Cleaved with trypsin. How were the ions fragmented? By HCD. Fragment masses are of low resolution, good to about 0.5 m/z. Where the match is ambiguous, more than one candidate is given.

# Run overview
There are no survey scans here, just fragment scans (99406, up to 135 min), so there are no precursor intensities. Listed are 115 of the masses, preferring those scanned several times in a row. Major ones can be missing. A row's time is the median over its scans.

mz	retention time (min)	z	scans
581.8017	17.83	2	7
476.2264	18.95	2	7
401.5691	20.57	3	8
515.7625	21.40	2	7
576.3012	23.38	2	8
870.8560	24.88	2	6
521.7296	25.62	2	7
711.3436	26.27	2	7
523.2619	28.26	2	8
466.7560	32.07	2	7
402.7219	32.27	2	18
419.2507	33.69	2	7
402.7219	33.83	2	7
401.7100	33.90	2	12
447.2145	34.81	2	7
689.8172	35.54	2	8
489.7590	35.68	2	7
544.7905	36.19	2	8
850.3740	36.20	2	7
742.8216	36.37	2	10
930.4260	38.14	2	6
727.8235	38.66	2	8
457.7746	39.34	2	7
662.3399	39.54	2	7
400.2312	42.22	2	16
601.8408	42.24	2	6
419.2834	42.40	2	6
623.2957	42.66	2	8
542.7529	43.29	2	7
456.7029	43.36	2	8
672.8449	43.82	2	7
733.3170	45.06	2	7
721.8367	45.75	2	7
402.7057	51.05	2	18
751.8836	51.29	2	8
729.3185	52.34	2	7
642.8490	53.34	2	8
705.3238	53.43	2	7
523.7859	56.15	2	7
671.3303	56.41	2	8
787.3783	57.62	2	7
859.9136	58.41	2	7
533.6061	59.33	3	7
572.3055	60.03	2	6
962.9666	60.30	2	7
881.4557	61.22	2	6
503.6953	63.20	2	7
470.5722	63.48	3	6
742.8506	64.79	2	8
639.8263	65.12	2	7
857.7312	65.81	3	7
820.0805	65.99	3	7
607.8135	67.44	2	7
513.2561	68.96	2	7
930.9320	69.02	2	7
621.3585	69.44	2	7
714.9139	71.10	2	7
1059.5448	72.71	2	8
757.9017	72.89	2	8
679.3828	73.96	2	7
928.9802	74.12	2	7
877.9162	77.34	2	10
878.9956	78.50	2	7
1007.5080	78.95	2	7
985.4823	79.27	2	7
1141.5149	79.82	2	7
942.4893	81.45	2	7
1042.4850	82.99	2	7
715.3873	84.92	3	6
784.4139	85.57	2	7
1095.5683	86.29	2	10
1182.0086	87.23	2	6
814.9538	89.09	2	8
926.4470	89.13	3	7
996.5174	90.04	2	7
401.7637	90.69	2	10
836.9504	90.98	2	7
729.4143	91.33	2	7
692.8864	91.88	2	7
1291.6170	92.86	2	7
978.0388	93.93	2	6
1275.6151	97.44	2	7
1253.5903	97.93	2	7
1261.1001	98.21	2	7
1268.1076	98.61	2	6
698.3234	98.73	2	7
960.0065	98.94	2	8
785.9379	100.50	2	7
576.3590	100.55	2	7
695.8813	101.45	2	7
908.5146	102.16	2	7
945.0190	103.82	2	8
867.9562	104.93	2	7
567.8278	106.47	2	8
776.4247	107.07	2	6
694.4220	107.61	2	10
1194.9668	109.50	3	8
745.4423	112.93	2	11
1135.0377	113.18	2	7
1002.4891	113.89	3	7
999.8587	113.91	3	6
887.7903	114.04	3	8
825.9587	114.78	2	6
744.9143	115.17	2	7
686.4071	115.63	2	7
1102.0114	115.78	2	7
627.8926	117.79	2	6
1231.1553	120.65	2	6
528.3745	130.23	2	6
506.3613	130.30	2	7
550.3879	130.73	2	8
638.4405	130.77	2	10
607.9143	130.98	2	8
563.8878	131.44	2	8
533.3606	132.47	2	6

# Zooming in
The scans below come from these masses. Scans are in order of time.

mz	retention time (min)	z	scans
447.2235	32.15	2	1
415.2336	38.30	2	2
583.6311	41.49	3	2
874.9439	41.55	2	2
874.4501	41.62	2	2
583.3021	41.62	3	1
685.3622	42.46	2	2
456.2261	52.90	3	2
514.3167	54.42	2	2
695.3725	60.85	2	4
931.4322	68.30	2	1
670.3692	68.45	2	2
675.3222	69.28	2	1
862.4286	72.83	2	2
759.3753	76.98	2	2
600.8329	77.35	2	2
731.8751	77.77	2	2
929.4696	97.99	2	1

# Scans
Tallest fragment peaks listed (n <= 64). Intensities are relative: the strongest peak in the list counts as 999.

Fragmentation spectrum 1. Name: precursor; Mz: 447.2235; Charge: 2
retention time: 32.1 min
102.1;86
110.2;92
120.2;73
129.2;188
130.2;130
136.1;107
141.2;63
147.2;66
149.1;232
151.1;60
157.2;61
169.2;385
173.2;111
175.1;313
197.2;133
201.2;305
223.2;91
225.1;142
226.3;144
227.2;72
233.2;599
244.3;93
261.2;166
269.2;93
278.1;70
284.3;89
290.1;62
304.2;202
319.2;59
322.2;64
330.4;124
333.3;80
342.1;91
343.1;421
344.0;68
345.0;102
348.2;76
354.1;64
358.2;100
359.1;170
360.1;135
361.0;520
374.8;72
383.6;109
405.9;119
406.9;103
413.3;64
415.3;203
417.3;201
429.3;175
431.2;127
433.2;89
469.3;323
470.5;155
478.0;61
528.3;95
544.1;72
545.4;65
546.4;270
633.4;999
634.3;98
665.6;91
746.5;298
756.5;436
Matched peaks: y1 +R 175.1; y2 +E 304.2; y3 +L 417.3; y4 +E 546.4; y5 +S 633.4; y6 +L 746.5; b2 +M[Oxidation]L 261.2; b3 +S 348.2; y1-H2O 157.2; y4-H2O 528.3; a1 120.2; a2 233.2; y5+i 634.3
Candidates:
  M[Oxidation]LSELER (prob. 95%)

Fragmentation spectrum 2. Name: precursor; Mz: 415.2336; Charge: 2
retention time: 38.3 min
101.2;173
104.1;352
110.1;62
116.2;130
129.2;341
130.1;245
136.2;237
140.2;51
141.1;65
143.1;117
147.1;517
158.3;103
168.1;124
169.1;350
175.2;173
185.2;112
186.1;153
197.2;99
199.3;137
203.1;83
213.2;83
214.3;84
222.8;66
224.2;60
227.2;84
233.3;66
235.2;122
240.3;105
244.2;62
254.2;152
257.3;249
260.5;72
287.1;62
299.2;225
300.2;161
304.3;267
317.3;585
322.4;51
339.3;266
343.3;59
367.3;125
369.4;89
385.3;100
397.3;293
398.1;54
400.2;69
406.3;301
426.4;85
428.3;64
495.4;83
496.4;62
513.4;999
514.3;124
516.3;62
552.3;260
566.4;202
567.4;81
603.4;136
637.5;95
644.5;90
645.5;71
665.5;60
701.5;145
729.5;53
Matched peaks: y1 +K 147.1; y3 +GI 317.3; y5 +PV 513.4; y5²⁺ 257.3; y6 +M 644.5; y7 +G 701.5; b2 +QG 186.1; y1-H2O 129.2; b2-H2O 168.1; b2-NH3 169.1; b3-H2O 299.2; b4-NH3 397.3; b6-H2O 552.3; b7-H2O 665.5; a1 101.2; a2 158.3; b5-H2O or y5-H2O 495.4; precursor-H2O²⁺ 406.3; immonium M 104.1; y5+i 514.3
Candidates:
  QGMPVGIK (prob. 99%)

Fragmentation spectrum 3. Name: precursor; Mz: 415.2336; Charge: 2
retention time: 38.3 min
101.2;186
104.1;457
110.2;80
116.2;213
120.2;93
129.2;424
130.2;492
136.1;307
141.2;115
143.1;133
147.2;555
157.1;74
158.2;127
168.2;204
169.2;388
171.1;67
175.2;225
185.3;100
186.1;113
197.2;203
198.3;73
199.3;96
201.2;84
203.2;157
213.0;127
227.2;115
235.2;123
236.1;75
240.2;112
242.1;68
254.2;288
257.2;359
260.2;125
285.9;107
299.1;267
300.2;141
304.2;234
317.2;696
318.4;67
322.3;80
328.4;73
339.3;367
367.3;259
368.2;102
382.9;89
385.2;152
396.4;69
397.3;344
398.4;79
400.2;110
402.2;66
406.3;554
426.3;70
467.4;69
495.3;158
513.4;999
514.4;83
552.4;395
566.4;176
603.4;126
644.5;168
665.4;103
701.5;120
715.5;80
The same precursor as scan 2 and at about the same time. Recurring here: scan 2's b2, y1, y5, y5²⁺, y6 and y7.
Matched peaks: y1 +K 147.2; y2 +I 260.2; y5 +PVG 513.4; y5²⁺ 257.2; y6 +M 644.5; y7 +G 701.5; b2 +QG 186.1; y1-H2O 129.2; y1-NH3 130.2; b2-H2O 168.2; b2-NH3 169.2; b3-H2O 299.1; b4-H2O 396.4; b4-NH3 397.3; b5-H2O 495.3; b7-H2O 665.4; a1 101.2; a2 158.2; b3 or y3 317.2; precursor-H2O²⁺ 406.3; immonium M 104.1; y5+i 514.4
Candidates:
  QGMPVGIK (prob. 99%)

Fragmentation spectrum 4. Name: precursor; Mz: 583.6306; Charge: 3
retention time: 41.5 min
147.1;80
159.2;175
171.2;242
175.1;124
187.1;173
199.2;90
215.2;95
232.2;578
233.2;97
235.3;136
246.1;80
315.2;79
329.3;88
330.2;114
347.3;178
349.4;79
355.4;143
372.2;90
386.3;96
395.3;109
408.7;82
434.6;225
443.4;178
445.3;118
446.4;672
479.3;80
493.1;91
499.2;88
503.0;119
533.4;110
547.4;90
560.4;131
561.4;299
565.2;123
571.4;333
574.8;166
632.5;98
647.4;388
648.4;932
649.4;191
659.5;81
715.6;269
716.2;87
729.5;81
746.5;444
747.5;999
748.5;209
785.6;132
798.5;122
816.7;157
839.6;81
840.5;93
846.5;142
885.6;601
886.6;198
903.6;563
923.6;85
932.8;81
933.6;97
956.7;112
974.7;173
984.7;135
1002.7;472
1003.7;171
Matched peaks: y1 +R 175.1; y2 +G 232.2; y3 +N[Deamidated] 347.3; y4 +V 446.4; y5 +D 561.4; y6 +S 648.4; y8 +VV 846.5; y9 +S 933.6; y13²⁺ 647.4; b3 +RVV 355.4; b5 +TD 571.4; b7 +SG 715.6; b8 +T 816.7; b8²⁺ 408.7; b9 +S 903.6; b10 +V 1002.7; y3-H2O 329.3; y7-H2O 729.5; b7-H2O²⁺ 349.4; y3-NH3 or b6²⁺ 330.2; y7 or y15²⁺ 747.5; y6+i 649.4; b10+i 1003.7
Candidates:
  RVVTDSGTSVVSDVN[Deamidated]GR (prob. 99%)

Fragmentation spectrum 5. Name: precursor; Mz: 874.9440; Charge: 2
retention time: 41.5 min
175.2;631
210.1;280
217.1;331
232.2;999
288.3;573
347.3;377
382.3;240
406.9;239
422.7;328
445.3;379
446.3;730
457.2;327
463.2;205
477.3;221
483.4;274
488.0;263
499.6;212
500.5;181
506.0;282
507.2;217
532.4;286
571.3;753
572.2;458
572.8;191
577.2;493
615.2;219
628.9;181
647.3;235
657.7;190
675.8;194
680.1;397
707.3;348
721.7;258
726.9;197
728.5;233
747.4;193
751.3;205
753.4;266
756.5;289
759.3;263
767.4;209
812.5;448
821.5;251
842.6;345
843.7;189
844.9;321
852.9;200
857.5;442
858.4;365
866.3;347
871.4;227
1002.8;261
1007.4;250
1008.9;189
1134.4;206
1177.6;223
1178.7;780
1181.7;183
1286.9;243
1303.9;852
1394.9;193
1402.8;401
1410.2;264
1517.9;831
Same neutral mass as scan 4, in a different charge state and at about the same time. The peaks in common include that scan's b5, y1, y2, y3 and y4.
Matched peaks: y1 +R 175.2; y2 +G 232.2; y3 +N[Deamidated] 347.3; y4 +V 446.3; y7 +VSD 747.4; y12 1178.7; b5 571.3; b13 1303.9; b14 +V 1402.8; b15 +N[Deamidated] 1517.9; precursor-H2O²⁺ 866.3
Candidates:
  RVVTDSGTSVVSDVN[Deamidated]GR (prob. 99%)

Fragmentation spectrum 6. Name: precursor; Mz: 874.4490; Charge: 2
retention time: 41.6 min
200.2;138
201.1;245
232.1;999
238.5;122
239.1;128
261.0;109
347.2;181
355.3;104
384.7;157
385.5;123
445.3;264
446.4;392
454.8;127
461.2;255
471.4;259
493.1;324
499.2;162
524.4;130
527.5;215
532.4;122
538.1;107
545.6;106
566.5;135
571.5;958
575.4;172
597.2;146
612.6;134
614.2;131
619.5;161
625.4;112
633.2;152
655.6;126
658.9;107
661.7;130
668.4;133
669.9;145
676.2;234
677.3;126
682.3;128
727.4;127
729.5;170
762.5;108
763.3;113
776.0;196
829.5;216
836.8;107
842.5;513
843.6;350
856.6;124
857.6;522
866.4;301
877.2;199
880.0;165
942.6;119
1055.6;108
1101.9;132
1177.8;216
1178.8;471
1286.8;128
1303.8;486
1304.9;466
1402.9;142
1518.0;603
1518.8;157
Compared with scan 4, the neutral mass is about 0.99 Da lighter. Recurring here: scan 4's b3, b5 and y2.
Matched peaks: y2 +GR 232.1; y4 +VN 445.3; y12 1177.8; b3 +RVV 355.3; b5 +TD 571.5; b11 1101.9; b13 +SD 1303.8; b14 +V 1402.9; y7-NH3 729.5; b2-H2O 238.5; b2-NH3 239.1; b13-NH3 1286.8; b13+i 1304.9
Candidates:
  RVVTDSGTSVVSDVNGR (prob. 90%)

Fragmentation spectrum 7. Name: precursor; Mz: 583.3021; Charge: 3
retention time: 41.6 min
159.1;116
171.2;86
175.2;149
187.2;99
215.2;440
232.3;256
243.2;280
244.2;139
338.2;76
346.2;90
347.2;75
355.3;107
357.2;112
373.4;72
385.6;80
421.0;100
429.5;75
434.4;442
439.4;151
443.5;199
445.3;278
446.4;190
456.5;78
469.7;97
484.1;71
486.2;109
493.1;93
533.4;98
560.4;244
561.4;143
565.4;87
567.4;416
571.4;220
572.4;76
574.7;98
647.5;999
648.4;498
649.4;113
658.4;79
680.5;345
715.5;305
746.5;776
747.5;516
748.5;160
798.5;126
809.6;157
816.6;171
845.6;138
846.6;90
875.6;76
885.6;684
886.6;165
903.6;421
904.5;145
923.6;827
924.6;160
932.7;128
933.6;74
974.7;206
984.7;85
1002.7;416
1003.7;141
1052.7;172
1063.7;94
Same neutral mass as scan 6, at another charge and at about the same time. The peaks in common include that scan's b3, b5, y2 and y4.
Matched peaks: y1 +R 175.2; y2 +G 232.3; y3 +N 346.2; y4 +V 445.3; y5 +D 560.4; y6 +S 647.5; y7 +V 746.5; y8 +V 845.6; y9 +S 932.7; b3 +RVV 355.3; b4 +T 456.5; b5 +D 571.4; b6 +S 658.4; b7 +G 715.5; b8 +T 816.6; b9 +S 903.6; b10 +V 1002.7; y2-NH3 215.2; b3-NH3 338.2; b4-NH3 439.4; b8-H2O 798.5; b9-H2O 885.6; b9-H2O²⁺ 443.5; b10-H2O²⁺ 493.1; a9 875.6; b5+i 572.4; y6+i 648.4; y8+i 846.6; b9-H2O+i 886.6; b9+i 904.5; y9+i 933.6; b10+i 1003.7
Candidates:
  RVVTDSGTSVVSDVNGR (prob. 99%)

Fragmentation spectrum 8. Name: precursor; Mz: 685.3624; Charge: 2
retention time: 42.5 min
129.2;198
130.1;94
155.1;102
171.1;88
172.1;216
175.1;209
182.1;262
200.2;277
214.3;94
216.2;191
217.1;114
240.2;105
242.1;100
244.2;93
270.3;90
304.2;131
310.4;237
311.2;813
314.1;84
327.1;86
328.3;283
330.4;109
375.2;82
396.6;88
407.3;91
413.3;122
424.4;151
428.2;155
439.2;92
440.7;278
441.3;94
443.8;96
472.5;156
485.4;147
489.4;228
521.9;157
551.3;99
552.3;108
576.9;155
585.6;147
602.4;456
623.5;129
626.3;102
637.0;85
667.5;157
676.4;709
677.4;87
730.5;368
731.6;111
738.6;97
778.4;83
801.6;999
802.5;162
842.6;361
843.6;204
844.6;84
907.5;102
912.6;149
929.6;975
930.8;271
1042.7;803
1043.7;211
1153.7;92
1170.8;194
Matched peaks: y2 +ER 304.2; y3 +A 375.2; y4 +N 489.4; y5 +L 602.4; y6 +Q 730.5; y7 +A 801.6; y8 +Q 929.6; y9 +L 1042.7; y9²⁺ 521.9; y10 +Q 1170.8; b2 +QA 200.2; b3 +Q 328.3; b4 +L 441.3; y10-NH3 1153.7; b3-H2O 310.4; b3-NH3 311.2; b4-NH3 424.4; b5-H2O 551.3; b6-NH3 623.5; a2 172.1; a4 413.3; precursor-H2O²⁺ 676.4; y6+i 731.6; y7+i 802.5; y8+i 930.8; y9+i 1043.7
Candidates:
  QAQLQAQLNAER (prob. 99%)

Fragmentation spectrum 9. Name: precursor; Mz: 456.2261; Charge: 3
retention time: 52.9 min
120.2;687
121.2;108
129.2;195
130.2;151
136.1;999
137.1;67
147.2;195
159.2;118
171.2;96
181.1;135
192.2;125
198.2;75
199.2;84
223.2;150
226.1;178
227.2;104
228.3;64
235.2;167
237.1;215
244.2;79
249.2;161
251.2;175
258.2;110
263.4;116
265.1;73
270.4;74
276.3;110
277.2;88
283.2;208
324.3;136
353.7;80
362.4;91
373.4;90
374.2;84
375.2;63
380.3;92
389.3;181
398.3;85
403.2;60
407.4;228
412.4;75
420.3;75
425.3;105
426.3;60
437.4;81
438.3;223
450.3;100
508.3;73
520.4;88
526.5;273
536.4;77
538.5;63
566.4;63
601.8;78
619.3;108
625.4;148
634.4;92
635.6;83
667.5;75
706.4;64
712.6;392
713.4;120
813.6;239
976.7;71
Matched peaks: y1 +K 147.2; y2 +E 276.3; y3 +I 389.3; y4 +H 526.5; y5 +V 625.4; y6 +S 712.6; y7 +T 813.6; y7²⁺ 407.4; y8 +Y 976.7; b2 +QD 244.2; y1-H2O 129.2; y2-H2O 258.2; y4-H2O 508.3; b3-H2O 373.4; b4-H2O 536.4; b7-H2O²⁺ 412.4; b10-H2O²⁺ 601.8; immonium F 120.2; immonium Y 136.1; y6+i 713.4
Candidates:
  QDFYTSVHIEK (prob. 99%)

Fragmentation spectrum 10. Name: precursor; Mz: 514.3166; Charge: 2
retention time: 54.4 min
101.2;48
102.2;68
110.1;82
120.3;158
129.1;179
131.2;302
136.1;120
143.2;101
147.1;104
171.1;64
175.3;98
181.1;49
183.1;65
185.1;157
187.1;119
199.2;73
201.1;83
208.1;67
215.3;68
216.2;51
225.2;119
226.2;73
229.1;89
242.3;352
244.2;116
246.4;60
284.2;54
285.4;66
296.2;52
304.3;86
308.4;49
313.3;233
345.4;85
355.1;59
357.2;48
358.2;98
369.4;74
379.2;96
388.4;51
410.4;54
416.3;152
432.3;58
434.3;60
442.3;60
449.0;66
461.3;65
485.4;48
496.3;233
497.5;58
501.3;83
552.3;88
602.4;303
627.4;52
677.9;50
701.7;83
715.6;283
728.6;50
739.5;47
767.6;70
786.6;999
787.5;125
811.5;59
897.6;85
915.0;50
Matched peaks: y1 +R 175.3; y2 +A 246.4; y3 +V 345.4; y4 +A 416.3; y6 +SV 602.4; y7 +L 715.6; y8 +A 786.6; b2 +LQ 242.3; b3 +A 313.3; y9-NH3 897.6; b2-NH3 225.2; b3-NH3 296.2; b5-NH3 496.3; a3 285.4; a5 485.4; y8+i 787.5
Candidates:
  LQALSVAVAR (prob. 99%)

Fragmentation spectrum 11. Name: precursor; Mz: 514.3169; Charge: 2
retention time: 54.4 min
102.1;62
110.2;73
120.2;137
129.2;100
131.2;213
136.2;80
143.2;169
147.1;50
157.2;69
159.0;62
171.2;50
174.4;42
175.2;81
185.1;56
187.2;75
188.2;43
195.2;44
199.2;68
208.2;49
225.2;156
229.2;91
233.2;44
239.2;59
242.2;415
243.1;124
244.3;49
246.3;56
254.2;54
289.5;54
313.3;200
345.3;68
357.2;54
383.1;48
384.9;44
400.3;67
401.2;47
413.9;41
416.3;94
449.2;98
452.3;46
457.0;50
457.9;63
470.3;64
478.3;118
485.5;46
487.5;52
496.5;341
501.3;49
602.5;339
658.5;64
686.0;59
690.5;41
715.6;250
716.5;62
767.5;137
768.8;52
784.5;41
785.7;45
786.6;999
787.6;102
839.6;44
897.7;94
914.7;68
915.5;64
The same precursor as scan 10 and at about the same time. The peaks in common include that scan's b3, y1, y2, y3, y4, y6, y7 and y8.
Matched peaks: y1 +R 175.2; y2 +A 246.3; y3 +V 345.3; y4 +A 416.3; y6 +SV 602.5; y7 +L 715.6; y8 +A 786.6; y9 +Q 914.7; y9²⁺ 457.9; b2 +LQ 242.2; b3 +A 313.3; y1-H2O 157.2; y2-NH3 229.2; b2-NH3 225.2; y7+i 716.5; y8+i 787.6
Candidates:
  LQALSVAVAR (prob. 99%)

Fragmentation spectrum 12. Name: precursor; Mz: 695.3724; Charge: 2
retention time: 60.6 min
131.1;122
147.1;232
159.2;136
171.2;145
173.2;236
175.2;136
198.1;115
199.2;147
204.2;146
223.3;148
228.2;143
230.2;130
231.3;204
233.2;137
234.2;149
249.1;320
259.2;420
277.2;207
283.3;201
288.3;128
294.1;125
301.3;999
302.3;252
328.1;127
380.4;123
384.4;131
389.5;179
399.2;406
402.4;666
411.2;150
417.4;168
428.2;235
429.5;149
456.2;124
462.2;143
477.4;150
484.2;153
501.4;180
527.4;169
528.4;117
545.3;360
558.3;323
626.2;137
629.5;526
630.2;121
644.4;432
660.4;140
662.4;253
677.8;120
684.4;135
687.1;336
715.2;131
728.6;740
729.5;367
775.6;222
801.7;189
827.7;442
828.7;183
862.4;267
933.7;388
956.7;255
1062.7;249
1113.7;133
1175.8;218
Matched peaks: y1 +K 147.1; y2 +G 204.2; y3 +P 301.3; y4 +T 402.4; y5 +V 501.4; y6 +G 558.3; y7 +A 629.5; y8 +V 728.6; y9 +V 827.7; y12 +GTQ 1113.7; b2 +EF 277.2; b6 662.4; y3-H2O 283.3; b2-H2O 259.2; b5-H2O 545.3; b6-H2O 644.4; a2 249.1; y8+i 729.5; y9+i 828.7
Candidates:
  EFGTQVVAGVTPGK (prob. 99%)

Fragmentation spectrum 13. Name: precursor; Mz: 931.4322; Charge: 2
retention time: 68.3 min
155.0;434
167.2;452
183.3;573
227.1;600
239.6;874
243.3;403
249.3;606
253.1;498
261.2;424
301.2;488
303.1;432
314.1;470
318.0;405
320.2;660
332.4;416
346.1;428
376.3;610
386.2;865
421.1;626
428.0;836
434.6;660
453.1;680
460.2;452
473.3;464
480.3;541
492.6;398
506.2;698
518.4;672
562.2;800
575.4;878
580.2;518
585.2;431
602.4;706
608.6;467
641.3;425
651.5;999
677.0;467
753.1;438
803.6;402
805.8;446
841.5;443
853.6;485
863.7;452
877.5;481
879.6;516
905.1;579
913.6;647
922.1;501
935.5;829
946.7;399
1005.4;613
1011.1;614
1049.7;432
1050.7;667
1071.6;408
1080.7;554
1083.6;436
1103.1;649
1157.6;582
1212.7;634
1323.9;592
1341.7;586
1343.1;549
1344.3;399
Matched peaks: y5 518.4; y10 1049.7; y11 +Y 1212.7; y12 +E 1341.7; b3 +FDG 320.2; b4 +T 421.1; precursor-H2O²⁺ 922.1
Candidates:
  FDGTVEYDESSLTVNGK as its M+1 isotope (prob. 85%)
  something else (prob. 15%)

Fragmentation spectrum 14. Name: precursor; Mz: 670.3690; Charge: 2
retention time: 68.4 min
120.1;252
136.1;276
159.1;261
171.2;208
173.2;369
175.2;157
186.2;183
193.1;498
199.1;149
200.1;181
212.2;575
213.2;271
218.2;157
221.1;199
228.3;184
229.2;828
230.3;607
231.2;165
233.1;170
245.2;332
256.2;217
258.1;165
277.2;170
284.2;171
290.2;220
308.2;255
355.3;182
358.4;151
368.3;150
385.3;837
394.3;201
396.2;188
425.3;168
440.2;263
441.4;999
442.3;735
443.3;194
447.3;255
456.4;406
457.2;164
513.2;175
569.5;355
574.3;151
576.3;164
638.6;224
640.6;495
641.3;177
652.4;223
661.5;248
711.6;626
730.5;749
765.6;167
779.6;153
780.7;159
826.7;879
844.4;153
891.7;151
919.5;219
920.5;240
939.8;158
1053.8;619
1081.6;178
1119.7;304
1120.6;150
Matched peaks: y1 +R 175.2; y3 +PL 385.3; y4 +A 456.4; y5 +L 569.5; y6 +A 640.6; y7 +A 711.6; y8 +D 826.7; y9 +L 939.8; y10 +N 1053.8; b2 +TG 159.1; precursor-H2O²⁺ 661.5
Candidates:
  TGQNLDAALAPLR (prob. 99%)

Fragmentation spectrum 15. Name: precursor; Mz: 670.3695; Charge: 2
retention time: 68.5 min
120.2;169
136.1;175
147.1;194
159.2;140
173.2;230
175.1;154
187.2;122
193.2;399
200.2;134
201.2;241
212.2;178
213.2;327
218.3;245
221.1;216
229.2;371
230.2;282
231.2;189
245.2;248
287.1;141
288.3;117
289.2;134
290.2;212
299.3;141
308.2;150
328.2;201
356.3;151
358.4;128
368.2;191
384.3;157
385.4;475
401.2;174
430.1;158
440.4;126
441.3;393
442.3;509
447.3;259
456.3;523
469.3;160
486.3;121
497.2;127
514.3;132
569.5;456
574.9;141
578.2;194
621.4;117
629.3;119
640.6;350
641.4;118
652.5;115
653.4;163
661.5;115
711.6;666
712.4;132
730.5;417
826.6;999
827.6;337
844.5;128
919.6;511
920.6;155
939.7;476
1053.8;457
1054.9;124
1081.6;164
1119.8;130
Same precursor as scan 14 and at about the same time. Shared peaks include that scan's y3, y4, y5, y6, y7, y8, y9 and y10.
Matched peaks: y1 +R 175.1; y2 +L 288.3; y3 +P 385.4; y4 +A 456.3; y5 +L 569.5; y6 +A 640.6; y7 +A 711.6; y7²⁺ 356.3; y8 +D 826.6; y9 +L 939.7; y10 +N 1053.8; b2 +TG 159.2; b3 +Q 287.1; b4 +N 401.2; b5 +L 514.3; b6 +D 629.3; b4-NH3 384.3; precursor-H2O²⁺ 661.5; y7+i 712.4; y8+i 827.6; y10+i 1054.9
Candidates:
  TGQNLDAALAPLR (prob. 99%)

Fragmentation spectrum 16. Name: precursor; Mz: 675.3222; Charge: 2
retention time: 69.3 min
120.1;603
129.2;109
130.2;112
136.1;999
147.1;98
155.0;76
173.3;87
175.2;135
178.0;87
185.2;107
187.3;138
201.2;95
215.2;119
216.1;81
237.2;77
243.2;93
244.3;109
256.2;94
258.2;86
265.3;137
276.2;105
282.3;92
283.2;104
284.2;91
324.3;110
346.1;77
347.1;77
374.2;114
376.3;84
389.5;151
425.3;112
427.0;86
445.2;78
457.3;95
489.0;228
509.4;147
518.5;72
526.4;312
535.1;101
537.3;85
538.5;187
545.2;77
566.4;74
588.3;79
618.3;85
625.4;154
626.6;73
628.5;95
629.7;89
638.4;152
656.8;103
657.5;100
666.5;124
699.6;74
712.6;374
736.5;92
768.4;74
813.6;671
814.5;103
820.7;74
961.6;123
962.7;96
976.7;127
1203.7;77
Relative to scan 9, the neutral mass is about 17.03 Da lighter. The peaks in common include scan 9's y1, y2, y3, y4, y5, y6, y7 and y8.
Matched peaks: y1 +K 147.1; y2 +E 276.2; y3 +I 389.5; y4 +H 526.4; y5 +V 625.4; y6 +S 712.6; y7 +T 813.6; y8 +Y 976.7; y8²⁺ 489.0; b3 +[Gln->pyro-Glu]-QDF 374.2; b4 +Y 537.3; b5 +T 638.4; b8 +SVH 961.6; b10 +IE 1203.7; y1-H2O 129.2; y1-NH3 130.2; a4 or y4-NH3 509.4; precursor-H2O²⁺ 666.5; immonium F 120.1; immonium Y 136.1; y5+i 626.6; y7+i 814.5; b8+i 962.7
Candidates:
  [Gln->pyro-Glu]-QDFYTSVHIEK (prob. 99%)

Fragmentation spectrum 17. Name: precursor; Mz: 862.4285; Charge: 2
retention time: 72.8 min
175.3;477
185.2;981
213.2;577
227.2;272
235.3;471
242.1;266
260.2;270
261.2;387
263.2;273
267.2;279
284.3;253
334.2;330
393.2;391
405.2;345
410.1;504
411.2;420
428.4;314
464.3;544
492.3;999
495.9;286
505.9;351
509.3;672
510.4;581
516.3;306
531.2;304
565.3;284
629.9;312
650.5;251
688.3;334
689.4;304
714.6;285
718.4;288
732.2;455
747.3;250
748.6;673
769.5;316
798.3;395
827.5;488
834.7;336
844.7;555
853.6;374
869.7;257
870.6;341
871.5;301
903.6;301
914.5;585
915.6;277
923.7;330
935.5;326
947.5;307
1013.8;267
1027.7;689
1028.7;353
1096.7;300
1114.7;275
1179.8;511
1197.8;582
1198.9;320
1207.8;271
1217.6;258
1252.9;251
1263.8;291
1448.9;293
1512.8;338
Matched peaks: y2 +HK 284.3; y6 714.6; y7 +I 827.5; y8 +S 914.5; y9 +L 1027.7; y11 +GL 1197.8; b4 428.4; y2-NH3 267.2; b2-NH3 213.2; b5-H2O 509.3; precursor-H2O²⁺ 853.6; y8+i 915.6; y9+i 1028.7; y11+i 1198.9
Candidates:
  DNPTVGLLSIGEEDHK (prob. 90%)

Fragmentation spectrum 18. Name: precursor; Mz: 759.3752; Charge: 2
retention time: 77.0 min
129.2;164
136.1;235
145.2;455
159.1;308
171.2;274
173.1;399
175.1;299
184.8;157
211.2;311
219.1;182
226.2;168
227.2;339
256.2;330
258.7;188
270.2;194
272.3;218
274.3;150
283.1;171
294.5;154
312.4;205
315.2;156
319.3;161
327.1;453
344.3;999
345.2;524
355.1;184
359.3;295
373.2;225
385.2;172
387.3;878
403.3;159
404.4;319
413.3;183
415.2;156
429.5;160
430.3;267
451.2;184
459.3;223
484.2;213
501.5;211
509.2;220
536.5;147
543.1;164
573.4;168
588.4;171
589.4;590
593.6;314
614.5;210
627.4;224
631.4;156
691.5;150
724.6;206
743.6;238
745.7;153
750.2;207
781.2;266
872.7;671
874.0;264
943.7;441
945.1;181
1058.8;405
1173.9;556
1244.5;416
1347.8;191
Matched peaks: y1 +R 175.1; y3 +AI 359.3; y4 +A 430.3; y5 +A 501.5; y6 +L 614.5; y7 +E 743.6; y8 +E 872.7; y9 +A 943.7; y10 +D 1058.8; y11 +D 1173.9; y12 +A 1244.5; b2 +TA 173.1; b3 +T 274.3; y2-H2O 270.2; y4-NH3 413.3; b3-H2O 256.2; b4-H2O 327.1; a2 145.2
Candidates:
  TATADDAEELAAAIR (prob. 99%)

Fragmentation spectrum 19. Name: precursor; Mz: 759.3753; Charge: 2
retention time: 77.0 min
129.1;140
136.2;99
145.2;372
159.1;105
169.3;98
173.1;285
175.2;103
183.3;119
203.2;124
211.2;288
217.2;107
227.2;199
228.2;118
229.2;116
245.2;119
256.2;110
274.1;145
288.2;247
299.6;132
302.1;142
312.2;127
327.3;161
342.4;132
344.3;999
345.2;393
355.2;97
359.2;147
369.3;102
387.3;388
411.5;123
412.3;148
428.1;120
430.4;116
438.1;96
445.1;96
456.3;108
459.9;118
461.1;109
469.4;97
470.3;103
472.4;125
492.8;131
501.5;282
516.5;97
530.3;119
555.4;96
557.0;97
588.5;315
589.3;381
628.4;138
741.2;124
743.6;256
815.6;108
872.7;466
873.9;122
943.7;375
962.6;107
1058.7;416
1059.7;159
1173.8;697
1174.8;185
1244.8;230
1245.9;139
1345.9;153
Same precursor as scan 18 and at about the same time. The peaks in common include that scan's y4, y5, y7, y8, y9, y10, y11 and y12.
Matched peaks: y1 +R 175.2; y2 +I 288.2; y3 +A 359.2; y4 +A 430.4; y5 +A 501.5; y7 +EL 743.6; y8 +E 872.7; y9 +A 943.7; y9²⁺ 472.4; y10 +D 1058.7; y11 +D 1173.8; y12 +A 1244.8; y13 +T 1345.9; b2 +TA 173.1; b3 +T 274.1; y3-NH3 342.4; y4-H2O 412.3; b3-H2O 256.2; b4-H2O 327.3; b7-H2O 628.4; a2 145.2; y8+i 873.9; y10+i 1059.7; y11+i 1174.8; y12+i 1245.9
Candidates:
  TATADDAEELAAAIR (prob. 99%)

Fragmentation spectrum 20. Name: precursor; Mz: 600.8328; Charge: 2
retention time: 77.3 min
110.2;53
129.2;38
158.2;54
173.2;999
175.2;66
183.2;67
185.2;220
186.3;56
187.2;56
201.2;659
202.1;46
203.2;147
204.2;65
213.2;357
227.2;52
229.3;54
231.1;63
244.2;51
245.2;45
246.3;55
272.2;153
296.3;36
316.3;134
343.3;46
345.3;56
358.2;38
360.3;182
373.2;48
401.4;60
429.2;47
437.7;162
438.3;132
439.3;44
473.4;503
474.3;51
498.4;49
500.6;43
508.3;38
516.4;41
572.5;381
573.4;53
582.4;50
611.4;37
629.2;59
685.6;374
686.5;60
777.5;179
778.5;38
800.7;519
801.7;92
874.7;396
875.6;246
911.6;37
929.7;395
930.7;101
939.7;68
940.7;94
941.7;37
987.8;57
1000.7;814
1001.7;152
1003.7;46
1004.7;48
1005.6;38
Matched peaks: y1 +R 175.2; y2 +A 246.3; y3 +N 360.3; y4 +L 473.4; y5 +V 572.5; y6 +L 685.6; y7 +D 800.7; y8 +E 929.7; y9 +A 1000.7; b2 +SL 201.2; b3 +A 272.2; b4 +E 401.4; b5 +D 516.4; y1-NH3 158.2; y2-NH3 229.3; y8-H2O 911.6; b2-H2O 183.2; b5-H2O 498.4; b6-H2O 611.4; a2 173.2; a3 244.2; a4 373.2; y4+i 474.3; y5+i 573.4; y6+i 686.5; y7+i 801.7; y8+i 930.7; y9+i 1001.7
Candidates:
  SLAEDLVLNAR (prob. 99%)

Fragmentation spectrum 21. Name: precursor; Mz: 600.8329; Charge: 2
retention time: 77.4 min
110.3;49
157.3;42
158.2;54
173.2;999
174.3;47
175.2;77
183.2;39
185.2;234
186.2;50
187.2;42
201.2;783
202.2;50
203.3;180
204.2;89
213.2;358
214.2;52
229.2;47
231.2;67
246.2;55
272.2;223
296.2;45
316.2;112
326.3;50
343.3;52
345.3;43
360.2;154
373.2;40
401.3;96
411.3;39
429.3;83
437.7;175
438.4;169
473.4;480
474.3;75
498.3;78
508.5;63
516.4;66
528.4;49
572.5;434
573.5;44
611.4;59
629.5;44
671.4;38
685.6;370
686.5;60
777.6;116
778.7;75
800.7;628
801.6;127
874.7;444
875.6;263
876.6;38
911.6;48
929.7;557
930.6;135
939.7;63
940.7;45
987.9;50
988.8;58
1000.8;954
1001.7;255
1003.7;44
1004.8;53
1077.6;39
The same precursor as scan 20 and at about the same time. Shared peaks include that scan's y2, y3, y4, y5, y6, y7, y8 and y9.
Matched peaks: y1 +R 175.2; y2 +A 246.2; y3 +N 360.2; y4 +L 473.4; y5 +V 572.5; y6 +L 685.6; y7 +D 800.7; y8 +E 929.7; y9 +A 1000.8; b2 +SL 201.2; b3 +A 272.2; b4 +E 401.3; b5 +D 516.4; b6 +L 629.5; y1-H2O 157.3; y1-NH3 158.2; y2-NH3 229.2; y8-H2O 911.6; b2-H2O 183.2; b5-H2O 498.3; b6-H2O 611.4; a2 173.2; a4 373.2; y4+i 474.3; y5+i 573.5; y6+i 686.5; y7+i 801.6; y8+i 930.6; y9+i 1001.7
Candidates:
  SLAEDLVLNAR (prob. 99%)

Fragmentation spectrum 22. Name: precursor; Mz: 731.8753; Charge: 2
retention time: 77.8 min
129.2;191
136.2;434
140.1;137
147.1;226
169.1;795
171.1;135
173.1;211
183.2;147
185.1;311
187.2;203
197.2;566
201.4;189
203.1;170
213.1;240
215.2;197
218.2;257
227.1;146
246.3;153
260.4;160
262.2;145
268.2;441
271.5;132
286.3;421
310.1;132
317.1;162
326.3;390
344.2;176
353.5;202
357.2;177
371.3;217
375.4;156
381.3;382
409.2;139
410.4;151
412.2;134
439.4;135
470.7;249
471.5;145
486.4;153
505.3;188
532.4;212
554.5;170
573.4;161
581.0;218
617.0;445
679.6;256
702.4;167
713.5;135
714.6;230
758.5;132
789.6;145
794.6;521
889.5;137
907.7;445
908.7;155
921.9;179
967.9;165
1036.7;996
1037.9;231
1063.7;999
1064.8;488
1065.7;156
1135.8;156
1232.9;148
Matched peaks: y1 +K 147.1; y2 +A 218.2; y3 +V 317.1; y5 +SQ 532.4; y6 +F 679.6; y7 +D 794.6; y8 +L 907.7; y9 +E 1036.7; y10 +V 1135.8; y11 +P 1232.9; y11²⁺ 617.0; b2-H2O 213.1; b4-H2O 409.2; a2 203.1; y8+i 908.7; y9+i 1037.9
Candidates:
  ETPVELDFSQVAK (prob. 99%)

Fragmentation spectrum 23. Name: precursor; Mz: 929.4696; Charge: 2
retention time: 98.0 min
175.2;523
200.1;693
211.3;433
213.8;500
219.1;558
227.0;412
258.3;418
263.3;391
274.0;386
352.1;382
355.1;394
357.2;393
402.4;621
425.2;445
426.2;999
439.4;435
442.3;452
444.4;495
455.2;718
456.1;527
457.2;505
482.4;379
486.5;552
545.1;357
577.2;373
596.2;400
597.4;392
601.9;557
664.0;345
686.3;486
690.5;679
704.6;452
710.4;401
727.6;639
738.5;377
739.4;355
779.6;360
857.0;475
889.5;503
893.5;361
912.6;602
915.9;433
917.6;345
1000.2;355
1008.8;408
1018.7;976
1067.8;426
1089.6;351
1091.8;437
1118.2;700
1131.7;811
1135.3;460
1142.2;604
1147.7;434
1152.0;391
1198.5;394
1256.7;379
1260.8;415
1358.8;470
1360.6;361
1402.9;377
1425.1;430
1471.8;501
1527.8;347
Matched peaks: y1 +R 175.2; y6 704.6; y8 +NA 889.5; y9 +E 1018.7; y10 +I 1131.7; y12 +NL 1358.8; y13 +L 1471.8; b7 727.6; b5-H2O 482.4
Candidates:
  SGEILNLIENASDQAQR (prob. 99%)

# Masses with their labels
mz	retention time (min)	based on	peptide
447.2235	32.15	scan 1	M[Oxidation]LSELER
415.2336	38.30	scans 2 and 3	QGMPVGIK
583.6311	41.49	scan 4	RVVTDSGTSVVSDVN[Deamidated]GR
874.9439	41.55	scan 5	RVVTDSGTSVVSDVN[Deamidated]GR
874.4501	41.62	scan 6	RVVTDSGTSVVSDVNGR
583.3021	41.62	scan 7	RVVTDSGTSVVSDVNGR
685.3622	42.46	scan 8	QAQLQAQLNAER
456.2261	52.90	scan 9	QDFYTSVHIEK
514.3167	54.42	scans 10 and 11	LQALSVAVAR
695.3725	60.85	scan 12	EFGTQVVAGVTPGK
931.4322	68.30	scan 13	FDGTVEYDESSLTVNGK as its M+1 isotope
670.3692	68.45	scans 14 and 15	TGQNLDAALAPLR
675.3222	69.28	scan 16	[Gln->pyro-Glu]-QDFYTSVHIEK
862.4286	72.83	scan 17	DNPTVGLLSIGEEDHK
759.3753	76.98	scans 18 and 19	TATADDAEELAAAIR
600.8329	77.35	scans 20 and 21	SLAEDLVLNAR
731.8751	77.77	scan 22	ETPVELDFSQVAK
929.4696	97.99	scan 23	SGEILNLIENASDQAQR